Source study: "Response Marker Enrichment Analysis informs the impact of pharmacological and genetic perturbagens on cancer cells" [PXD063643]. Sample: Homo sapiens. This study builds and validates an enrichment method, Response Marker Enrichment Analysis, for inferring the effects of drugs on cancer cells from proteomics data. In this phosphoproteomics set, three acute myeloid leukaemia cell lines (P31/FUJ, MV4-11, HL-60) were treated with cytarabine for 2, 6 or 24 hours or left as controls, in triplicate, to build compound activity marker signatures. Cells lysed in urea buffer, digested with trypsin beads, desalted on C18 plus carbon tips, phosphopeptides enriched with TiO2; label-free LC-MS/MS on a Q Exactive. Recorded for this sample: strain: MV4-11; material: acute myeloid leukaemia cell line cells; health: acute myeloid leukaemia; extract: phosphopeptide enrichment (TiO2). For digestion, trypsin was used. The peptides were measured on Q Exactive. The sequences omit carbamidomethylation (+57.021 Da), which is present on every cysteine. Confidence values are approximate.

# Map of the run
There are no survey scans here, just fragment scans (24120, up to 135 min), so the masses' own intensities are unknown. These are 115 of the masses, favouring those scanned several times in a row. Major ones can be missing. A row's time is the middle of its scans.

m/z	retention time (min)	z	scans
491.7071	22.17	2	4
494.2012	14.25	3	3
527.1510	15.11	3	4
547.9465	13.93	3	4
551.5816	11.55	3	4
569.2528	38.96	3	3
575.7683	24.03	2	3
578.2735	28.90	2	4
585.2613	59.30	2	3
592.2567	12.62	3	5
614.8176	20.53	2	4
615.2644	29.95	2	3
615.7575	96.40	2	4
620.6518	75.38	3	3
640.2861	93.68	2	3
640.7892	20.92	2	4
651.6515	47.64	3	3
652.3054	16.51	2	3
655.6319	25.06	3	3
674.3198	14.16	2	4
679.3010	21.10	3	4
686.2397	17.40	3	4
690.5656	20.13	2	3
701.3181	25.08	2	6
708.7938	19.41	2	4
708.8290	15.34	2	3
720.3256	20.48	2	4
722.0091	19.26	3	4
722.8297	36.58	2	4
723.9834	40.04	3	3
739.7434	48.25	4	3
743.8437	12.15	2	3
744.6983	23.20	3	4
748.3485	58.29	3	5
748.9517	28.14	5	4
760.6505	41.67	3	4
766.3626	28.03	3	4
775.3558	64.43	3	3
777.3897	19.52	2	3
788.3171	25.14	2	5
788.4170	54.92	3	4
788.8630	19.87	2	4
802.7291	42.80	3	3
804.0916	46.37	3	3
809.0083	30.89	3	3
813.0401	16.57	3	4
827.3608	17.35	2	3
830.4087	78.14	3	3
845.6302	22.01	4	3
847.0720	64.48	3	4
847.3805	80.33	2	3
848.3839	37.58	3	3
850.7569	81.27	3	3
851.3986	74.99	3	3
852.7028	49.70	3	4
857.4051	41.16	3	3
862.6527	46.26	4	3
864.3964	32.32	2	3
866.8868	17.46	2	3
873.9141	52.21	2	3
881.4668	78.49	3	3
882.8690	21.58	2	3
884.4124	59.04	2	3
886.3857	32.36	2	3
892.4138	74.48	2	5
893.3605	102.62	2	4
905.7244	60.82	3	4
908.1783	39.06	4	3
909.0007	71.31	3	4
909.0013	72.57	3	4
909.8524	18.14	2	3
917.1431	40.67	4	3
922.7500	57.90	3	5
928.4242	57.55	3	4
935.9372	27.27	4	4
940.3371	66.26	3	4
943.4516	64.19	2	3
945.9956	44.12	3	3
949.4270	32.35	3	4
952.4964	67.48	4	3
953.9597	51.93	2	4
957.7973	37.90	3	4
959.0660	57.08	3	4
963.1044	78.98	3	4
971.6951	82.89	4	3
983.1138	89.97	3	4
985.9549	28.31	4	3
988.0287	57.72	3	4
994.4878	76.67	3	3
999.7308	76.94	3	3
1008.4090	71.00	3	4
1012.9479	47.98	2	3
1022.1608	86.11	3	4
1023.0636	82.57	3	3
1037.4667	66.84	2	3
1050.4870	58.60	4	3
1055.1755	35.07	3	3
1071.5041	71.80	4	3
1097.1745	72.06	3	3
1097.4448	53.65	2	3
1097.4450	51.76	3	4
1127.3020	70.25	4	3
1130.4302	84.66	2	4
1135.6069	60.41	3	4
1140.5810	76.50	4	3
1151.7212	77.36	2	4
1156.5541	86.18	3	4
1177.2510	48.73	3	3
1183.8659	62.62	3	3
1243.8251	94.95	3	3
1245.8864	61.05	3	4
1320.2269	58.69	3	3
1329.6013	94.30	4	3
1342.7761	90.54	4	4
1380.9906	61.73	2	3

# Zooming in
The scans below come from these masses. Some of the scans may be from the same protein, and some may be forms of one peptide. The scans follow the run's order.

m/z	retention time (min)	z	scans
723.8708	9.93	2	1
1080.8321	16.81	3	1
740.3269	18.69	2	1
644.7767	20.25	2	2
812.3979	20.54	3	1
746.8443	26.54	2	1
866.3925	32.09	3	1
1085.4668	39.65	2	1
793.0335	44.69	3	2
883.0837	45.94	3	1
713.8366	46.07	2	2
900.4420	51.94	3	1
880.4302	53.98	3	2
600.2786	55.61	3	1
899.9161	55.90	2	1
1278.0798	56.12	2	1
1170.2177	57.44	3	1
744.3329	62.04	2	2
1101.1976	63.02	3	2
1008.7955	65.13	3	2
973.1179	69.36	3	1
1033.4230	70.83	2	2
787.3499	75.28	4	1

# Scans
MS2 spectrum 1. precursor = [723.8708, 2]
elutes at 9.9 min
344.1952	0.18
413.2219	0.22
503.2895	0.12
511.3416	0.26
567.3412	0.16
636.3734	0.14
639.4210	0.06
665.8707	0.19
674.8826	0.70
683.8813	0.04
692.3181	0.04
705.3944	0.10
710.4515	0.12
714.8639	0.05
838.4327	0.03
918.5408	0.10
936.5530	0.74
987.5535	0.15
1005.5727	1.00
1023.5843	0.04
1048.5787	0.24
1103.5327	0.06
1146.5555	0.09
First choice: TNKS(ph)PEAKPLPGK (prob. 0.99)
From: 28S rRNA (cytosine(4447)-C(5))-methyltransferase (NOP2, P46087)
Explained peaks:
344.1952	0.18 b3
413.2219	0.22 b4-H3PO4
503.2895	0.12 y10-H3PO4(2+)
511.3416	0.26 none
567.3412	0.16 y11-H3PO4(2+)
636.3734	0.14 internal PEAKPL
639.4210	0.06 y6
665.8707	0.19 none
674.8826	0.70 prec-H3PO4(2+)
683.8813	0.04 none
692.3181	0.04 none
705.3944	0.10 none
710.4515	0.12 y7
714.8639	0.05 prec-H2O(2+)
838.4327	0.03 b8-H3PO4
918.5408	0.10 y9-H2O
936.5530	0.74 y9
987.5535	0.15 none
1005.5727	1.00 y10-H3PO4
1023.5843	0.04 none
1048.5787	0.24 b10-H3PO4
1103.5327	0.06 y10
1146.5555	0.09 b10

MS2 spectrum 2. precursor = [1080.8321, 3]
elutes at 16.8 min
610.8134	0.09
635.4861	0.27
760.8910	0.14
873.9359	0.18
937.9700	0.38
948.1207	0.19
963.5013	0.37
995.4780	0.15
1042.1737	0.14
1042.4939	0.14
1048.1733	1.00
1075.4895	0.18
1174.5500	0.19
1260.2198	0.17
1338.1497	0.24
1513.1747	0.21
First choice: S(ph)NVVSPTKNEDN(deam)GAPENSVEKPHEKPEAR (prob. 0.90)
From: La-related protein 4 (LARP4, Q71RC2)
Explained peaks:
610.8134	0.09 y10(2+)
635.4861	0.27 none
760.8910	0.14 y13(2+)
873.9359	0.18 y15(2+)
937.9700	0.38 y17(2+)
948.1207	0.19 none
963.5013	0.37 y8
995.4780	0.15 y18(2+)
1042.1737	0.14 none
1042.4939	0.14 none
1048.1733	1.00 prec-H3PO4(3+)
1075.4895	0.18 none
1174.5500	0.19 y21(2+)
1260.2198	0.17 none
1338.1497	0.24 none
1513.1747	0.21 none

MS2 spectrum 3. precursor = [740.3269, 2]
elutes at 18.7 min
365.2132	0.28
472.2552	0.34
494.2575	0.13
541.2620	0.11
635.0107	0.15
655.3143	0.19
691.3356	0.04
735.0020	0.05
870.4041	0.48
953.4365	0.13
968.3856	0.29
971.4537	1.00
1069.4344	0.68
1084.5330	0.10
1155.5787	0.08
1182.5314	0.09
First choice: EPAITSQNS(ph)PEAR (prob. 0.99)
From: Transcription elongation factor A protein 1 (TCEA1, P23193)
Explained peaks:
365.2132	0.28 none
472.2552	0.34 y4
494.2575	0.13 b5-H2O
541.2620	0.11 none
635.0107	0.15 none
655.3143	0.19 y6-H3PO4
691.3356	0.04 prec-H3PO4(2+)
735.0020	0.05 none
870.4041	0.48 y8-H3PO4
953.4365	0.13 none
968.3856	0.29 y8
971.4537	1.00 y9-H3PO4
1069.4344	0.68 y9
1084.5330	0.10 y10-H3PO4
1155.5787	0.08 y11-H3PO4
1182.5314	0.09 y10

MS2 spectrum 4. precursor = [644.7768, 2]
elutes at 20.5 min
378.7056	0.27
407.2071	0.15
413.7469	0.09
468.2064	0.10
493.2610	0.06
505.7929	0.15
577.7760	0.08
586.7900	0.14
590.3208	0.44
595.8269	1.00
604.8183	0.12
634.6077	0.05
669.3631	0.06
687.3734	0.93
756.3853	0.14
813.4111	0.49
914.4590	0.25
First choice: EFTGS(ph)PPSSATK (prob. 0.99)
From: TBC1 domain family member 5 (TBC1D5, Q92609)
Explained peaks:
378.7056	0.27 none
407.2071	0.15 y9-H3PO4(2+)
413.7469	0.09 none
468.2064	0.10 none
493.2610	0.06 y5
505.7929	0.15 none
577.7760	0.08 none
586.7900	0.14 none
590.3208	0.44 y6
595.8269	1.00 none
604.8183	0.12 none
634.6077	0.05 none
669.3631	0.06 y7-H2O
687.3734	0.93 y7
756.3853	0.14 y8-H3PO4
813.4111	0.49 y9-H3PO4
914.4590	0.25 y10-H3PO4

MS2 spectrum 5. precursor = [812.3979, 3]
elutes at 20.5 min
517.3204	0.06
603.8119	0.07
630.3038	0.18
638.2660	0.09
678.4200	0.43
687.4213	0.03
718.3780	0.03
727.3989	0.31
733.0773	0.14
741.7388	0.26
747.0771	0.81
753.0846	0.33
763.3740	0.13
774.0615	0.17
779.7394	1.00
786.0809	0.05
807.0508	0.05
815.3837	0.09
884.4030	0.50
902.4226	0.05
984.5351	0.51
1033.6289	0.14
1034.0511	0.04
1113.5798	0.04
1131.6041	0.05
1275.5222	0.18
First choice: RVGMADANS(ph)PPKPLSKPRT(ph)PR (prob. 0.40); else RVGMADANS(ph)PPKPLS(ph)KPRTPR (prob. 0.15)
The doubt is over which residue is modified.
From: DNA (cytosine-5)-methyltransferase 1 (DNMT1, P26358), if the peptide is right
Explained peaks, assuming the first:
517.3204	0.06 y9-H3PO4(2+)
603.8119	0.07 b12-H3PO4(2+)
630.3038	0.18 b6
638.2660	0.09 none
678.4200	0.43 y12-H3PO4(2+)
687.4213	0.03 none
718.3780	0.03 none
727.3989	0.31 y12(2+)
733.0773	0.14 none
741.7388	0.26 none
747.0771	0.81 none
753.0846	0.33 none
763.3740	0.13 none
774.0615	0.17 none
779.7394	1.00 prec-H3PO4(3+)
786.0809	0.05 none
807.0508	0.05 none
815.3837	0.09 b8
884.4030	0.50 b9-H3PO4
902.4226	0.05 none
984.5351	0.51 none
1033.6289	0.14 y9-H3PO4
1034.0511	0.04 none
1113.5798	0.04 y9-H2O
1131.6041	0.05 y9
1275.5222	0.18 none

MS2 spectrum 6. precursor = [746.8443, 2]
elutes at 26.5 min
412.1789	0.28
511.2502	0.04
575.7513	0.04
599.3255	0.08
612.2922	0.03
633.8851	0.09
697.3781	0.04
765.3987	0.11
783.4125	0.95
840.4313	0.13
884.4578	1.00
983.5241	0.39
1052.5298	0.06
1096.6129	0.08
First choice: NDS(ph)LVTPSPQQAR (prob. 0.90)
From: Isoform 2 of Mitochondrial fission factor (MFF, Q9GZY8-2)
Explained peaks:
412.1789	0.28 b4-H3PO4
511.2502	0.04 b5-H3PO4
575.7513	0.04 none
599.3255	0.08 y5
612.2922	0.03 b6-H3PO4
633.8851	0.09 none
697.3781	0.04 none
765.3987	0.11 y7-H2O
783.4125	0.95 y7
840.4313	0.13 none
884.4578	1.00 y8
983.5241	0.39 y9
1052.5298	0.06 none
1096.6129	0.08 y10

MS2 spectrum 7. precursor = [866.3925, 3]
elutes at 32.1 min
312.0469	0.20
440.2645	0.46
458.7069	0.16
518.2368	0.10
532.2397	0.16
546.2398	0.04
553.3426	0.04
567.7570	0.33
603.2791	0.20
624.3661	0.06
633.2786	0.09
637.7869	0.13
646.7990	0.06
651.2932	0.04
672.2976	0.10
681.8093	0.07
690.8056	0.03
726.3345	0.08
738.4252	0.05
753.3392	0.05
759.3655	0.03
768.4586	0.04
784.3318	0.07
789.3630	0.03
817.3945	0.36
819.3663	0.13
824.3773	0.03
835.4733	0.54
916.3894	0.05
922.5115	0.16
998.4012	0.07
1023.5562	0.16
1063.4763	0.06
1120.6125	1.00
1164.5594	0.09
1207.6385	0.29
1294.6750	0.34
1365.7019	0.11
First choice: LQDQHMFYSGVIDVIT(ph)KT(ph)WR (prob. 0.45); else LQDQHMFYS(ph)GVIDVIT(ph)KTWR (prob. 0.05)
The doubt is over which residue is modified.
From: Solute carrier family 25 member 32 (SLC25A32, Q9H2D1), if the peptide is right
Explained peaks, assuming the first:
312.0469	0.20 none
440.2645	0.46 none
458.7069	0.16 none
518.2368	0.10 none
532.2397	0.16 b8(2+)
546.2398	0.04 none
553.3426	0.04 none
567.7570	0.33 none
603.2791	0.20 none
624.3661	0.06 none
633.2786	0.09 none
637.7869	0.13 y9-NH3(2+)
646.7990	0.06 none
651.2932	0.04 none
672.2976	0.10 none
681.8093	0.07 none
690.8056	0.03 none
726.3345	0.08 none
738.4252	0.05 none
753.3392	0.05 b6
759.3655	0.03 none
768.4586	0.04 none
784.3318	0.07 none
789.3630	0.03 none
817.3945	0.36 b14(2+)
819.3663	0.13 none
824.3773	0.03 none
835.4733	0.54 none
916.3894	0.05 none
922.5115	0.16 none
998.4012	0.07 none
1023.5562	0.16 none
1063.4763	0.06 b8
1120.6125	1.00 none
1164.5594	0.09 none
1207.6385	0.29 none
1294.6750	0.34 none
1365.7019	0.11 none

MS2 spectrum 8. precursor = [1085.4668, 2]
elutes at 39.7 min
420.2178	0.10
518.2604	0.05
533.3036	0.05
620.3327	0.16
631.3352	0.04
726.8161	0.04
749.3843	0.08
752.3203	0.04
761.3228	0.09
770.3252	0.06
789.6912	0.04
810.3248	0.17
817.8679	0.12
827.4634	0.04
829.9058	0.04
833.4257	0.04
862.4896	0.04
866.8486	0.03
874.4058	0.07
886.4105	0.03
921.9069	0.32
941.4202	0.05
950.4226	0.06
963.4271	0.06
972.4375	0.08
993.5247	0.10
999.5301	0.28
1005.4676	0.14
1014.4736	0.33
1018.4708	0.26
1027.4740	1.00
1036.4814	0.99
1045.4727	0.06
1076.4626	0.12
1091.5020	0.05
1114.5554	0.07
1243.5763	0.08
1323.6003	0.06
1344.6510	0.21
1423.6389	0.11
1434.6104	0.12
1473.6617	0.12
First choice: KTS(ph)DANETEDHLESLICK (prob. 0.90); else KT(ph)SDANETEDHLESLICK (prob. 0.05)
The doubt is over which residue is modified.
From: Nuclear cap-binding protein subunit 1 (NCBP1, Q09161)
Explained peaks, assuming the first:
420.2178	0.10 y3
518.2604	0.05 none
533.3036	0.05 y4
620.3327	0.16 y5
631.3352	0.04 none
726.8161	0.04 b13-H3PO4(2+)
749.3843	0.08 y6
752.3203	0.04 none
761.3228	0.09 none
770.3252	0.06 b14-H3PO4(2+)
789.6912	0.04 none
810.3248	0.17 b14-H2O(2+)
817.8679	0.12 none
827.4634	0.04 none
829.9058	0.04 none
833.4257	0.04 none
862.4896	0.04 none
866.8486	0.03 b15-H2O(2+)
874.4058	0.07 none
886.4105	0.03 none
921.9069	0.32 y16-H3PO4(2+)
941.4202	0.05 none
950.4226	0.06 none
963.4271	0.06 b17-H3PO4(2+)
972.4375	0.08 y17-H3PO4(2+)
993.5247	0.10 none
999.5301	0.28 y8
1005.4676	0.14 none
1014.4736	0.33 none
1018.4708	0.26 none
1027.4740	1.00 none
1036.4814	0.99 prec-H3PO4(2+)
1045.4727	0.06 none
1076.4626	0.12 prec-H2O(2+)
1091.5020	0.05 none
1114.5554	0.07 y9
1243.5763	0.08 y10
1323.6003	0.06 b12-H3PO4
1344.6510	0.21 y11
1423.6389	0.11 none
1434.6104	0.12 none
1473.6617	0.12 y12

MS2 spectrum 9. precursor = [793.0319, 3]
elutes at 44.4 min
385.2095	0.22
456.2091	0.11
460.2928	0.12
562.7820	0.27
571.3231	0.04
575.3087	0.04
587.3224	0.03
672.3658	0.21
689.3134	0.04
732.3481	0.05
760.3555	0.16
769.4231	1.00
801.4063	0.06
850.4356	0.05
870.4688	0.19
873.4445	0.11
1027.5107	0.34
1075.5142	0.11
First choice: DVATS(ph)PISPTENNTTPPDALTR (prob. 0.40); else DVATSPIS(ph)PTENNTTPPDALTR (prob. 0.35); else DVAT(ph)SPISPTENNTTPPDALTR (prob. 0.05)
The doubt is over which residue is modified.
From: Serine/threonine-protein kinase PAK 1 (PAK1, Q13153)
Explained peaks, assuming the first:
385.2095	0.22 y7(2+)
456.2091	0.11 b5-H3PO4
460.2928	0.12 y4
562.7820	0.27 none
571.3231	0.04 none
575.3087	0.04 y5
587.3224	0.03 none
672.3658	0.21 y6
689.3134	0.04 none
732.3481	0.05 none
760.3555	0.16 none
769.4231	1.00 y7
801.4063	0.06 none
850.4356	0.05 b9-H3PO4
870.4688	0.19 y8
873.4445	0.11 none
1027.5107	0.34 none
1075.5142	0.11 none

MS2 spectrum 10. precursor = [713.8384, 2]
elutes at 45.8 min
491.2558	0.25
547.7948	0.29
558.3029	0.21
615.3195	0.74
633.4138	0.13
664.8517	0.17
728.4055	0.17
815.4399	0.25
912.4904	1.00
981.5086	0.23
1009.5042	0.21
First choice: FSLS(ph)PSLGPQASR (prob. 0.98)
From: Protein FAM53C (FAM53C, Q9NYF3)
Explained peaks:
491.2558	0.25 y10-H3PO4(2+)
547.7948	0.29 y11-H3PO4(2+)
558.3029	0.21 y5
615.3195	0.74 y6
633.4138	0.13 none
664.8517	0.17 prec-H3PO4(2+)
728.4055	0.17 y7
815.4399	0.25 y8
912.4904	1.00 y9
981.5086	0.23 y10-H3PO4
1009.5042	0.21 none

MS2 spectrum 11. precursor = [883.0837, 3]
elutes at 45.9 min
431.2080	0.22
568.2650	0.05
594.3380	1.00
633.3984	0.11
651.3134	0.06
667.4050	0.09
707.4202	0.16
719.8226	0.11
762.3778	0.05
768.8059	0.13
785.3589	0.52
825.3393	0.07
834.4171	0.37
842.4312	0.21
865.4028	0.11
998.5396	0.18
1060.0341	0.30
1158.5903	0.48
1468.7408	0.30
First choice: (pyro)-QHS(ph)LPSSEHLGADGGLYQIPPQPR (prob. 0.85)
From: Isoform 3 of NCK-interacting protein with SH3 domain (NCKIPSD, Q9NZQ3-3)
Explained peaks:
431.2080	0.22 b4-H3PO4
568.2650	0.05 none
594.3380	1.00 y5
633.3984	0.11 none
651.3134	0.06 none
667.4050	0.09 none
707.4202	0.16 y6
719.8226	0.11 b15-H3PO4(2+)
762.3778	0.05 none
768.8059	0.13 b15(2+)
785.3589	0.52 none
825.3393	0.07 b16(2+)
834.4171	0.37 none
842.4312	0.21 none
865.4028	0.11 none
998.5396	0.18 y8
1060.0341	0.30 y20(2+)
1158.5903	0.48 none
1468.7408	0.30 y14

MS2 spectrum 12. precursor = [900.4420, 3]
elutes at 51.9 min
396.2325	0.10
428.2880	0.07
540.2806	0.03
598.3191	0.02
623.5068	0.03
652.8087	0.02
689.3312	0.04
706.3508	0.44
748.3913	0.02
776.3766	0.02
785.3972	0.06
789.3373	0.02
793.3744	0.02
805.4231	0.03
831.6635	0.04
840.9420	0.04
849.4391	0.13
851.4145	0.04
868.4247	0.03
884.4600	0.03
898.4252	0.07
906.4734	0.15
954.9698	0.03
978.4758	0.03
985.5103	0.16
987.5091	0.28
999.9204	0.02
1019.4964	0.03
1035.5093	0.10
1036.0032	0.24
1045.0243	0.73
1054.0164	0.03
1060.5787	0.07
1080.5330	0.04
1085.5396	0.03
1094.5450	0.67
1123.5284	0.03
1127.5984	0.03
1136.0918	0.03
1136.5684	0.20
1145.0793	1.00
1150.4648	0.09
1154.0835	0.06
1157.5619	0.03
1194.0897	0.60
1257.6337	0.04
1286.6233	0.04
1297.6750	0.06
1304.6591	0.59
First choice: VNVTVDYIRPAS(ph)PATETVPAFSER (prob. 0.99)
From: Staphylococcal nuclease domain-containing protein 1 (SND1, Q7KZF4)
Explained peaks:
396.2325	0.10 none
428.2880	0.07 none
540.2806	0.03 none
598.3191	0.02 none
623.5068	0.03 none
652.8087	0.02 none
689.3312	0.04 y6-NH3
706.3508	0.44 y6
748.3913	0.02 none
776.3766	0.02 none
785.3972	0.06 none
789.3373	0.02 none
793.3744	0.02 none
805.4231	0.03 y7
831.6635	0.04 none
840.9420	0.04 none
849.4391	0.13 y16-H3PO4(2+)
851.4145	0.04 none
868.4247	0.03 none
884.4600	0.03 none
898.4252	0.07 y16(2+)
906.4734	0.15 y8
954.9698	0.03 y17(2+)
978.4758	0.03 none
985.5103	0.16 none
987.5091	0.28 y18-H3PO4(2+)
999.9204	0.02 none
1019.4964	0.03 none
1035.5093	0.10 y9
1036.0032	0.24 none
1045.0243	0.73 y19-H3PO4(2+)
1054.0164	0.03 none
1060.5787	0.07 b9
1080.5330	0.04 none
1085.5396	0.03 none
1094.5450	0.67 y20-H3PO4(2+)
1123.5284	0.03 none
1127.5984	0.03 none
1136.0918	0.03 none
1136.5684	0.20 y10
1145.0793	1.00 y21-H3PO4(2+)
1150.4648	0.09 none
1154.0835	0.06 none
1157.5619	0.03 none
1194.0897	0.60 y21(2+)
1257.6337	0.04 none
1286.6233	0.04 y12-H2O
1297.6750	0.06 b12-H3PO4
1304.6591	0.59 y12

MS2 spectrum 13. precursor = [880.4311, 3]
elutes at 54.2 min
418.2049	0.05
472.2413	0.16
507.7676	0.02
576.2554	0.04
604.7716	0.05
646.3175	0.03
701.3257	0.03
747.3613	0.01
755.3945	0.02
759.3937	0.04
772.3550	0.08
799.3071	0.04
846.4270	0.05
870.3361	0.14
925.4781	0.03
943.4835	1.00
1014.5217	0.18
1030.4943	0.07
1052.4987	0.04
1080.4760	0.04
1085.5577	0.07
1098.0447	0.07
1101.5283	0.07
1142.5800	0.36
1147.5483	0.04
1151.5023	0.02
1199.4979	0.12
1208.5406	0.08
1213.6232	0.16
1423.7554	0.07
First choice: none found

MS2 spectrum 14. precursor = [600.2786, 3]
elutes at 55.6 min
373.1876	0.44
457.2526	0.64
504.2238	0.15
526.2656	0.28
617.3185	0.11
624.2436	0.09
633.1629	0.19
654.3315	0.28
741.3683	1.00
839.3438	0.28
First choice: CLVMLETLSQS(ph)PQGR (prob. 0.99)
From: Poly(rC)-binding protein 1 (PCBP1, Q15365)
Explained peaks:
373.1876	0.44 b3
457.2526	0.64 y4
504.2238	0.15 b4
526.2656	0.28 y5-H3PO4
617.3185	0.11 b5
624.2436	0.09 y5
633.1629	0.19 none
654.3315	0.28 y6-H3PO4
741.3683	1.00 y7-H3PO4
839.3438	0.28 y7

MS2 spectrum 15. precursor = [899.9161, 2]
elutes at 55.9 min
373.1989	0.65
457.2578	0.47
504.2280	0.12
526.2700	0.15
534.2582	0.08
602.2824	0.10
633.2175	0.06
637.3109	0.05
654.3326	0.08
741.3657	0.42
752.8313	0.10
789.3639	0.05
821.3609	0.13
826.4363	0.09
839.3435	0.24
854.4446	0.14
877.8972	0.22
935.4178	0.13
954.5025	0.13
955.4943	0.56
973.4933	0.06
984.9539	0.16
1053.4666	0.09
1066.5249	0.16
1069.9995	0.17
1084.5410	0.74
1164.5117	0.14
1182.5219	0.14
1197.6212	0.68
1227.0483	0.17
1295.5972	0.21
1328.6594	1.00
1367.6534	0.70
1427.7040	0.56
The same neutral mass as scan 14, in a different charge state and at about the same time. Recurring here: scan 14's b4, y4 and y7.
First choice: CLVMLETLSQS(ph)PQGR (prob. 0.95)
From: Poly(rC)-binding protein 1 (PCBP1, Q15365)
Explained peaks:
373.1989	0.65 none
457.2578	0.47 y4
504.2280	0.12 b4
526.2700	0.15 y5-H3PO4
534.2582	0.08 none
602.2824	0.10 none
633.2175	0.06 none
637.3109	0.05 none
654.3326	0.08 y6-H3PO4
741.3657	0.42 y7-H3PO4
752.8313	0.10 none
789.3639	0.05 none
821.3609	0.13 none
826.4363	0.09 none
839.3435	0.24 y7
854.4446	0.14 y8-H3PO4
877.8972	0.22 none
935.4178	0.13 none
954.5025	0.13 none
955.4943	0.56 y9-H3PO4
973.4933	0.06 none
984.9539	0.16 none
1053.4666	0.09 y9
1066.5249	0.16 none
1069.9995	0.17 none
1084.5410	0.74 y10-H3PO4
1164.5117	0.14 y10-H2O
1182.5219	0.14 y10
1197.6212	0.68 y11-H3PO4
1227.0483	0.17 none
1295.5972	0.21 y11
1328.6594	1.00 y12-H3PO4
1367.6534	0.70 none
1427.7040	0.56 y13-H3PO4

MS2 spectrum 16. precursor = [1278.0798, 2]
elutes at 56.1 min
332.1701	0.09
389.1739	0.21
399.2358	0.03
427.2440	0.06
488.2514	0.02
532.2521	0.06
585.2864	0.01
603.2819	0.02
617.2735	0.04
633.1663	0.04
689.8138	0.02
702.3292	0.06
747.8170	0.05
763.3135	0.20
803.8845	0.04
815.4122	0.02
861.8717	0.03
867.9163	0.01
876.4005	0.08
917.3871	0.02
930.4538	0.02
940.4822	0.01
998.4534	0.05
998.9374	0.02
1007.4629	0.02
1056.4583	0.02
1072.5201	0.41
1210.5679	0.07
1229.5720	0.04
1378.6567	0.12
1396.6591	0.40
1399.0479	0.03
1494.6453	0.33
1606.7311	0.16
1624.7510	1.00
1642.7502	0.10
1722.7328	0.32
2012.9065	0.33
First choice: VMTIPYQPMPASS(ph)PVICAGGQDR (prob. 0.80); else VMTIPYQPMPAS(ph)SPVICAGGQDR (prob. 0.05)
The doubt is over which residue is modified.
From: Poly(rC)-binding protein 1 (PCBP1, Q15365)
Explained peaks, assuming the first:
332.1701	0.09 b3
389.1739	0.21 none
399.2358	0.03 none
427.2440	0.06 b4-H2O
488.2514	0.02 none
532.2521	0.06 y5
585.2864	0.01 none
603.2819	0.02 y6
617.2735	0.04 internal PYQPM
633.1663	0.04 none
689.8138	0.02 none
702.3292	0.06 none
747.8170	0.05 y14(2+)
763.3135	0.20 y7
803.8845	0.04 none
815.4122	0.02 b7-H2O
861.8717	0.03 y16(2+)
867.9163	0.01 none
876.4005	0.08 y8
917.3871	0.02 y17-NH3(2+)
930.4538	0.02 none
940.4822	0.01 none
998.4534	0.05 none
998.9374	0.02 none
1007.4629	0.02 none
1056.4583	0.02 none
1072.5201	0.41 y10
1210.5679	0.07 none
1229.5720	0.04 none
1378.6567	0.12 none
1396.6591	0.40 y14-H3PO4
1399.0479	0.03 none
1494.6453	0.33 y14
1606.7311	0.16 none
1624.7510	1.00 y16-H3PO4
1642.7502	0.10 none
1722.7328	0.32 y16
2012.9065	0.33 y19-H3PO4

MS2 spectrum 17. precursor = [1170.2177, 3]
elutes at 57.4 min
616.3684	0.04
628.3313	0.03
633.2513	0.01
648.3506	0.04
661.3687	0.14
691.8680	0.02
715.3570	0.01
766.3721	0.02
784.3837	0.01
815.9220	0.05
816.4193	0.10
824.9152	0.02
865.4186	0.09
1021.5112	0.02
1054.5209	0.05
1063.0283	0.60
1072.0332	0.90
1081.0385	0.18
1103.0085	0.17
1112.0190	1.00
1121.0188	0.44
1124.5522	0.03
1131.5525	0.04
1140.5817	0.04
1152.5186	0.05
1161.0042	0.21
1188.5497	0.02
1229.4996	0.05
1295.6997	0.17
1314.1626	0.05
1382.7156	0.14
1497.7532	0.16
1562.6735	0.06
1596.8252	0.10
First choice: KEELGASS(ph)PSYGPPN(deam)LGFVDSPSSGTHLGGLELK (prob. 0.90)
From: Histone-lysine N-methyltransferase 2D (KMT2D, O14686)
Explained peaks:
616.3684	0.04 y6
628.3313	0.03 b6
633.2513	0.01 none
648.3506	0.04 y13(2+)
661.3687	0.14 none
691.8680	0.02 y14(2+)
715.3570	0.01 b7
766.3721	0.02 none
784.3837	0.01 b8-H3PO4
815.9220	0.05 none
816.4193	0.10 none
824.9152	0.02 none
865.4186	0.09 none
1021.5112	0.02 none
1054.5209	0.05 none
1063.0283	0.60 none
1072.0332	0.90 none
1081.0385	0.18 none
1103.0085	0.17 none
1112.0190	1.00 none
1121.0188	0.44 none
1124.5522	0.03 none
1131.5525	0.04 none
1140.5817	0.04 y23(2+)
1152.5186	0.05 none
1161.0042	0.21 none
1188.5497	0.02 b12-H3PO4
1229.4996	0.05 b11
1295.6997	0.17 y13
1314.1626	0.05 y26(2+)
1382.7156	0.14 y14
1497.7532	0.16 y15
1562.6735	0.06 none
1596.8252	0.10 y16

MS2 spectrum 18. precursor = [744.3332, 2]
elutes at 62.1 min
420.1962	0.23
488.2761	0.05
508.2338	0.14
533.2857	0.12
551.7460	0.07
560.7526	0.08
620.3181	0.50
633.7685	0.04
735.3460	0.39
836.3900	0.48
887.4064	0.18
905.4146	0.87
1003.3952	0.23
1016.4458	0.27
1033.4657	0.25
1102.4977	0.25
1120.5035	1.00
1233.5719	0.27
First choice: RYSGSDSDSISEGK (prob. 0.60)
From: Chromodomain-helicase-DNA-binding protein 1 (CHD1, O14646), if the peptide is right
Explained peaks:
420.1962	0.23 none
488.2761	0.05 none
508.2338	0.14 none
533.2857	0.12 y5
551.7460	0.07 none
560.7526	0.08 none
620.3181	0.50 y6
633.7685	0.04 b12-H2O(2+)
735.3460	0.39 y7
836.3900	0.48 none
887.4064	0.18 none
905.4146	0.87 none
1003.3952	0.23 none
1016.4458	0.27 none
1033.4657	0.25 none
1102.4977	0.25 none
1120.5035	1.00 none
1233.5719	0.27 none

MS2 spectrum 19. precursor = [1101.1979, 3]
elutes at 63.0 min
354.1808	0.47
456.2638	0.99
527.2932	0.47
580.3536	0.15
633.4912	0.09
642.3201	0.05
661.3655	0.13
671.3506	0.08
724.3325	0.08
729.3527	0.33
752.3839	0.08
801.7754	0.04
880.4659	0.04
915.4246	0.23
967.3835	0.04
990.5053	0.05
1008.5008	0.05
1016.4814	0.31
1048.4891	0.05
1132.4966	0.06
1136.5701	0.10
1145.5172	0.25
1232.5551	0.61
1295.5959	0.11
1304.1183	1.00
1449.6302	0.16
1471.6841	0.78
First choice: not identified

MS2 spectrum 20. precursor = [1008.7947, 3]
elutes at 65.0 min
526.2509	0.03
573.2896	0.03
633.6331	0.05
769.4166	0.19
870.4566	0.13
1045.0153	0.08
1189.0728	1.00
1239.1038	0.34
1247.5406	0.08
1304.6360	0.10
First choice: ATFMVGS(ph)YGPRPEEYEFLTPVEEAPK (prob. 0.55)
From: Rho GDP-dissociation inhibitor 2 (ARHGDIB, P52566), if the peptide is right
Explained peaks:
526.2509	0.03 internal PVEEA
573.2896	0.03 y5
633.6331	0.05 none
769.4166	0.19 y7
870.4566	0.13 y8
1045.0153	0.08 none
1189.0728	1.00 y21-H3PO4(2+)
1239.1038	0.34 none
1247.5406	0.08 b11
1304.6360	0.10 none

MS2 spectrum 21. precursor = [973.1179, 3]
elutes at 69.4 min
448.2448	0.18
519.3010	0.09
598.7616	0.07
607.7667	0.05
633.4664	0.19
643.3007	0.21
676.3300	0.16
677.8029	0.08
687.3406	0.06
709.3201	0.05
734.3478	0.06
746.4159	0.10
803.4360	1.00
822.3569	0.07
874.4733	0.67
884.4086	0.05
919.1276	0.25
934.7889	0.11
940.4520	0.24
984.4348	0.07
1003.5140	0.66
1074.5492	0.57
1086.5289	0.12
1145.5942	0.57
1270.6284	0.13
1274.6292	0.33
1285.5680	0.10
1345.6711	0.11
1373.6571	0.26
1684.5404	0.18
First choice: LDSPPPS(ph)PITEASEAAEAAEAGNLAVSSR (prob. 0.45); else LDS(ph)PPPSPITEASEAAEAAEAGNLAVSSR (prob. 0.40)
The doubt is over which residue is modified.
From: 182 kDa tankyrase-1-binding protein (TNKS1BP1, Q9C0C2)
Explained peaks, assuming the first:
448.2448	0.18 y4
519.3010	0.09 none
598.7616	0.07 none
607.7667	0.05 none
633.4664	0.19 none
643.3007	0.21 none
676.3300	0.16 b7-H3PO4
677.8029	0.08 none
687.3406	0.06 none
709.3201	0.05 none
734.3478	0.06 none
746.4159	0.10 y7
803.4360	1.00 y8
822.3569	0.07 none
874.4733	0.67 y9
884.4086	0.05 none
919.1276	0.25 none
934.7889	0.11 none
940.4520	0.24 prec-H3PO4(3+)
984.4348	0.07 b9
1003.5140	0.66 y10
1074.5492	0.57 y11
1086.5289	0.12 none
1145.5942	0.57 y12
1270.6284	0.13 none
1274.6292	0.33 y13
1285.5680	0.10 b12
1345.6711	0.11 y14
1373.6571	0.26 none
1684.5404	0.18 none

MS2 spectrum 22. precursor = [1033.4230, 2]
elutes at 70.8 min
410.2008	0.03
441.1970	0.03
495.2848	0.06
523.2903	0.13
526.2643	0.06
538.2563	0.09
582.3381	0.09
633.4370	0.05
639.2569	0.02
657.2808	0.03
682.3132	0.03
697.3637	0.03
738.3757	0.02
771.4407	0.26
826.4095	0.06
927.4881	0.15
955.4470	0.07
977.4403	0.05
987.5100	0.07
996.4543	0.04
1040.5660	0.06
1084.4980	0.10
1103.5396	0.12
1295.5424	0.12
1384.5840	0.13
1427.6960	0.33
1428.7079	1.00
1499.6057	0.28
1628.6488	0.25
First choice: NLLEDDS(ph)DEEEDFFLR (prob. 0.90)
From: Vesicle-associated membrane protein 4 (VAMP4, O75379)
Explained peaks:
410.2008	0.03 none
441.1970	0.03 none
495.2848	0.06 none
523.2903	0.13 none
526.2643	0.06 none
538.2563	0.09 none
582.3381	0.09 y4
633.4370	0.05 none
639.2569	0.02 none
657.2808	0.03 none
682.3132	0.03 none
697.3637	0.03 y5
738.3757	0.02 none
771.4407	0.26 none
826.4095	0.06 y6
927.4881	0.15 none
955.4470	0.07 y7
977.4403	0.05 none
987.5100	0.07 none
996.4543	0.04 none
1040.5660	0.06 none
1084.4980	0.10 y8
1103.5396	0.12 none
1295.5424	0.12 none
1384.5840	0.13 none
1427.6960	0.33 none
1428.7079	1.00 none
1499.6057	0.28 none
1628.6488	0.25 none

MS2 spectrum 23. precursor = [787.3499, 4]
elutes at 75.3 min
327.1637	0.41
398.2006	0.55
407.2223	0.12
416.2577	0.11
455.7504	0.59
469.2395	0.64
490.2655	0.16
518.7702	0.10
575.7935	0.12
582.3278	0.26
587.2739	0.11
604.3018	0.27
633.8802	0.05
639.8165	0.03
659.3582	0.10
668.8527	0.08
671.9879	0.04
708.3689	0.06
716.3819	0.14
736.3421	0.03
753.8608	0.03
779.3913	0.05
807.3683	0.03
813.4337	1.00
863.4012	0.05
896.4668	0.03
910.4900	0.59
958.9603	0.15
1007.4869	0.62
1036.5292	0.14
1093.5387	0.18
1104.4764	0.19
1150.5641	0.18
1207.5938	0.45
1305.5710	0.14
First choice: (ac)-AAAAAALSGAGT(ph)PPAGGGAGGGGAGGGGS(ph)PPGGWAVAR (prob. 0.60); else (ac)-AAAAAALS(ph)GAGTPPAGGGAGGGGAGGGGS(ph)PPGGWAVAR (prob. 0.30)
The doubt is over which residue is modified.
From: Forkhead box protein K2 (FOXK2, Q01167)
Explained peaks, assuming the first:
327.1637	0.41 b4
398.2006	0.55 b5
407.2223	0.12 y8(2+)
416.2577	0.11 y4
455.7504	0.59 y9(2+)
469.2395	0.64 b6
490.2655	0.16 y10-H3PO4(2+)
518.7702	0.10 y11-H3PO4(2+)
575.7935	0.12 y13-H3PO4(2+)
582.3278	0.26 b7
587.2739	0.11 y12-H2O(2+)
604.3018	0.27 y14-H3PO4(2+)
633.8802	0.05 none
639.8165	0.03 y15-H3PO4(2+)
659.3582	0.10 y6
668.8527	0.08 none
671.9879	0.04 none
708.3689	0.06 b9-H2O
716.3819	0.14 y7
736.3421	0.03 none
753.8608	0.03 y19-H3PO4(2+)
779.3913	0.05 b10-H2O
807.3683	0.03 none
813.4337	1.00 y8
863.4012	0.05 none
896.4668	0.03 none
910.4900	0.59 y9
958.9603	0.15 y25-H3PO4(2+)
1007.4869	0.62 y26-H3PO4(2+)
1036.5292	0.14 y11-H3PO4
1093.5387	0.18 y12-H3PO4
1104.4764	0.19 none
1150.5641	0.18 y13-H3PO4
1207.5938	0.45 y14-H3PO4
1305.5710	0.14 y14

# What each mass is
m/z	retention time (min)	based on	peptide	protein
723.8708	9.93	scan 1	TNKS(ph)PEAKPLPGK	NOP2
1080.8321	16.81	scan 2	S(ph)NVVSPTKNEDN(deam)GAPENSVEKPHEKPEAR	LARP4
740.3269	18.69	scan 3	EPAITSQNS(ph)PEAR	TCEA1
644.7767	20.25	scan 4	EFTGS(ph)PPSSATK	TBC1D5
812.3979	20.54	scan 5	RVGMADANS(ph)PPKPLSKPRT(ph)PR (only a guess)	DNMT1, if the peptide is right
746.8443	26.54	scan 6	NDS(ph)LVTPSPQQAR	MFF
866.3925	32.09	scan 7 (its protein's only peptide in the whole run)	LQDQHMFYSGVIDVIT(ph)KT(ph)WR (only a guess)	SLC25A32, if the peptide is right (rests on one peptide)
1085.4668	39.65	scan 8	KTS(ph)DANETEDHLESLICK (site uncertain)	NCBP1
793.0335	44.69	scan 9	DVATS(ph)PISPTENNTTPPDALTR (site uncertain)	PAK1
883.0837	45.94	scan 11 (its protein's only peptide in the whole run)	(pyro)-QHS(ph)LPSSEHLGADGGLYQIPPQPR	NCKIPSD (rests on one peptide)
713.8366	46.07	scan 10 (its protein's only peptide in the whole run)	FSLS(ph)PSLGPQASR	FAM53C (rests on one peptide)
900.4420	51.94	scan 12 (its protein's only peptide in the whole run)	VNVTVDYIRPAS(ph)PATETVPAFSER	SND1 (rests on one peptide)
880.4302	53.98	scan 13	unknown	-
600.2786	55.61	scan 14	CLVMLETLSQS(ph)PQGR	PCBP1
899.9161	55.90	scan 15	CLVMLETLSQS(ph)PQGR	PCBP1
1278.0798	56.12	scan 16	VMTIPYQPMPASS(ph)PVICAGGQDR (site uncertain)	PCBP1
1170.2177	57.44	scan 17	KEELGASS(ph)PSYGPPN(deam)LGFVDSPSSGTHLGGLELK	KMT2D
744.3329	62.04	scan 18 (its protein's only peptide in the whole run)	RYSGSDSDSISEGK (uncertain)	CHD1, if the peptide is right (rests on one peptide)
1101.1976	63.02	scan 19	unknown	-
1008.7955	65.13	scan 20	ATFMVGS(ph)YGPRPEEYEFLTPVEEAPK (uncertain)	ARHGDIB, if the peptide is right
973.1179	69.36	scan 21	LDSPPPS(ph)PITEASEAAEAAEAGNLAVSSR (site uncertain)	TNKS1BP1
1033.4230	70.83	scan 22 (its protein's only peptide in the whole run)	NLLEDDS(ph)DEEEDFFLR	VAMP4 (rests on one peptide)
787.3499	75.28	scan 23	(ac)-AAAAAALSGAGT(ph)PPAGGGAGGGGAGGGGS(ph)PPGGWAVAR (site uncertain)	FOXK2

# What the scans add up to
- Scans 14, 15 and 16: 2 peptides of Poly(rC)-binding protein 1 (PCBP1, Q15365). These scans cover residues 163-200 of its 356 residues.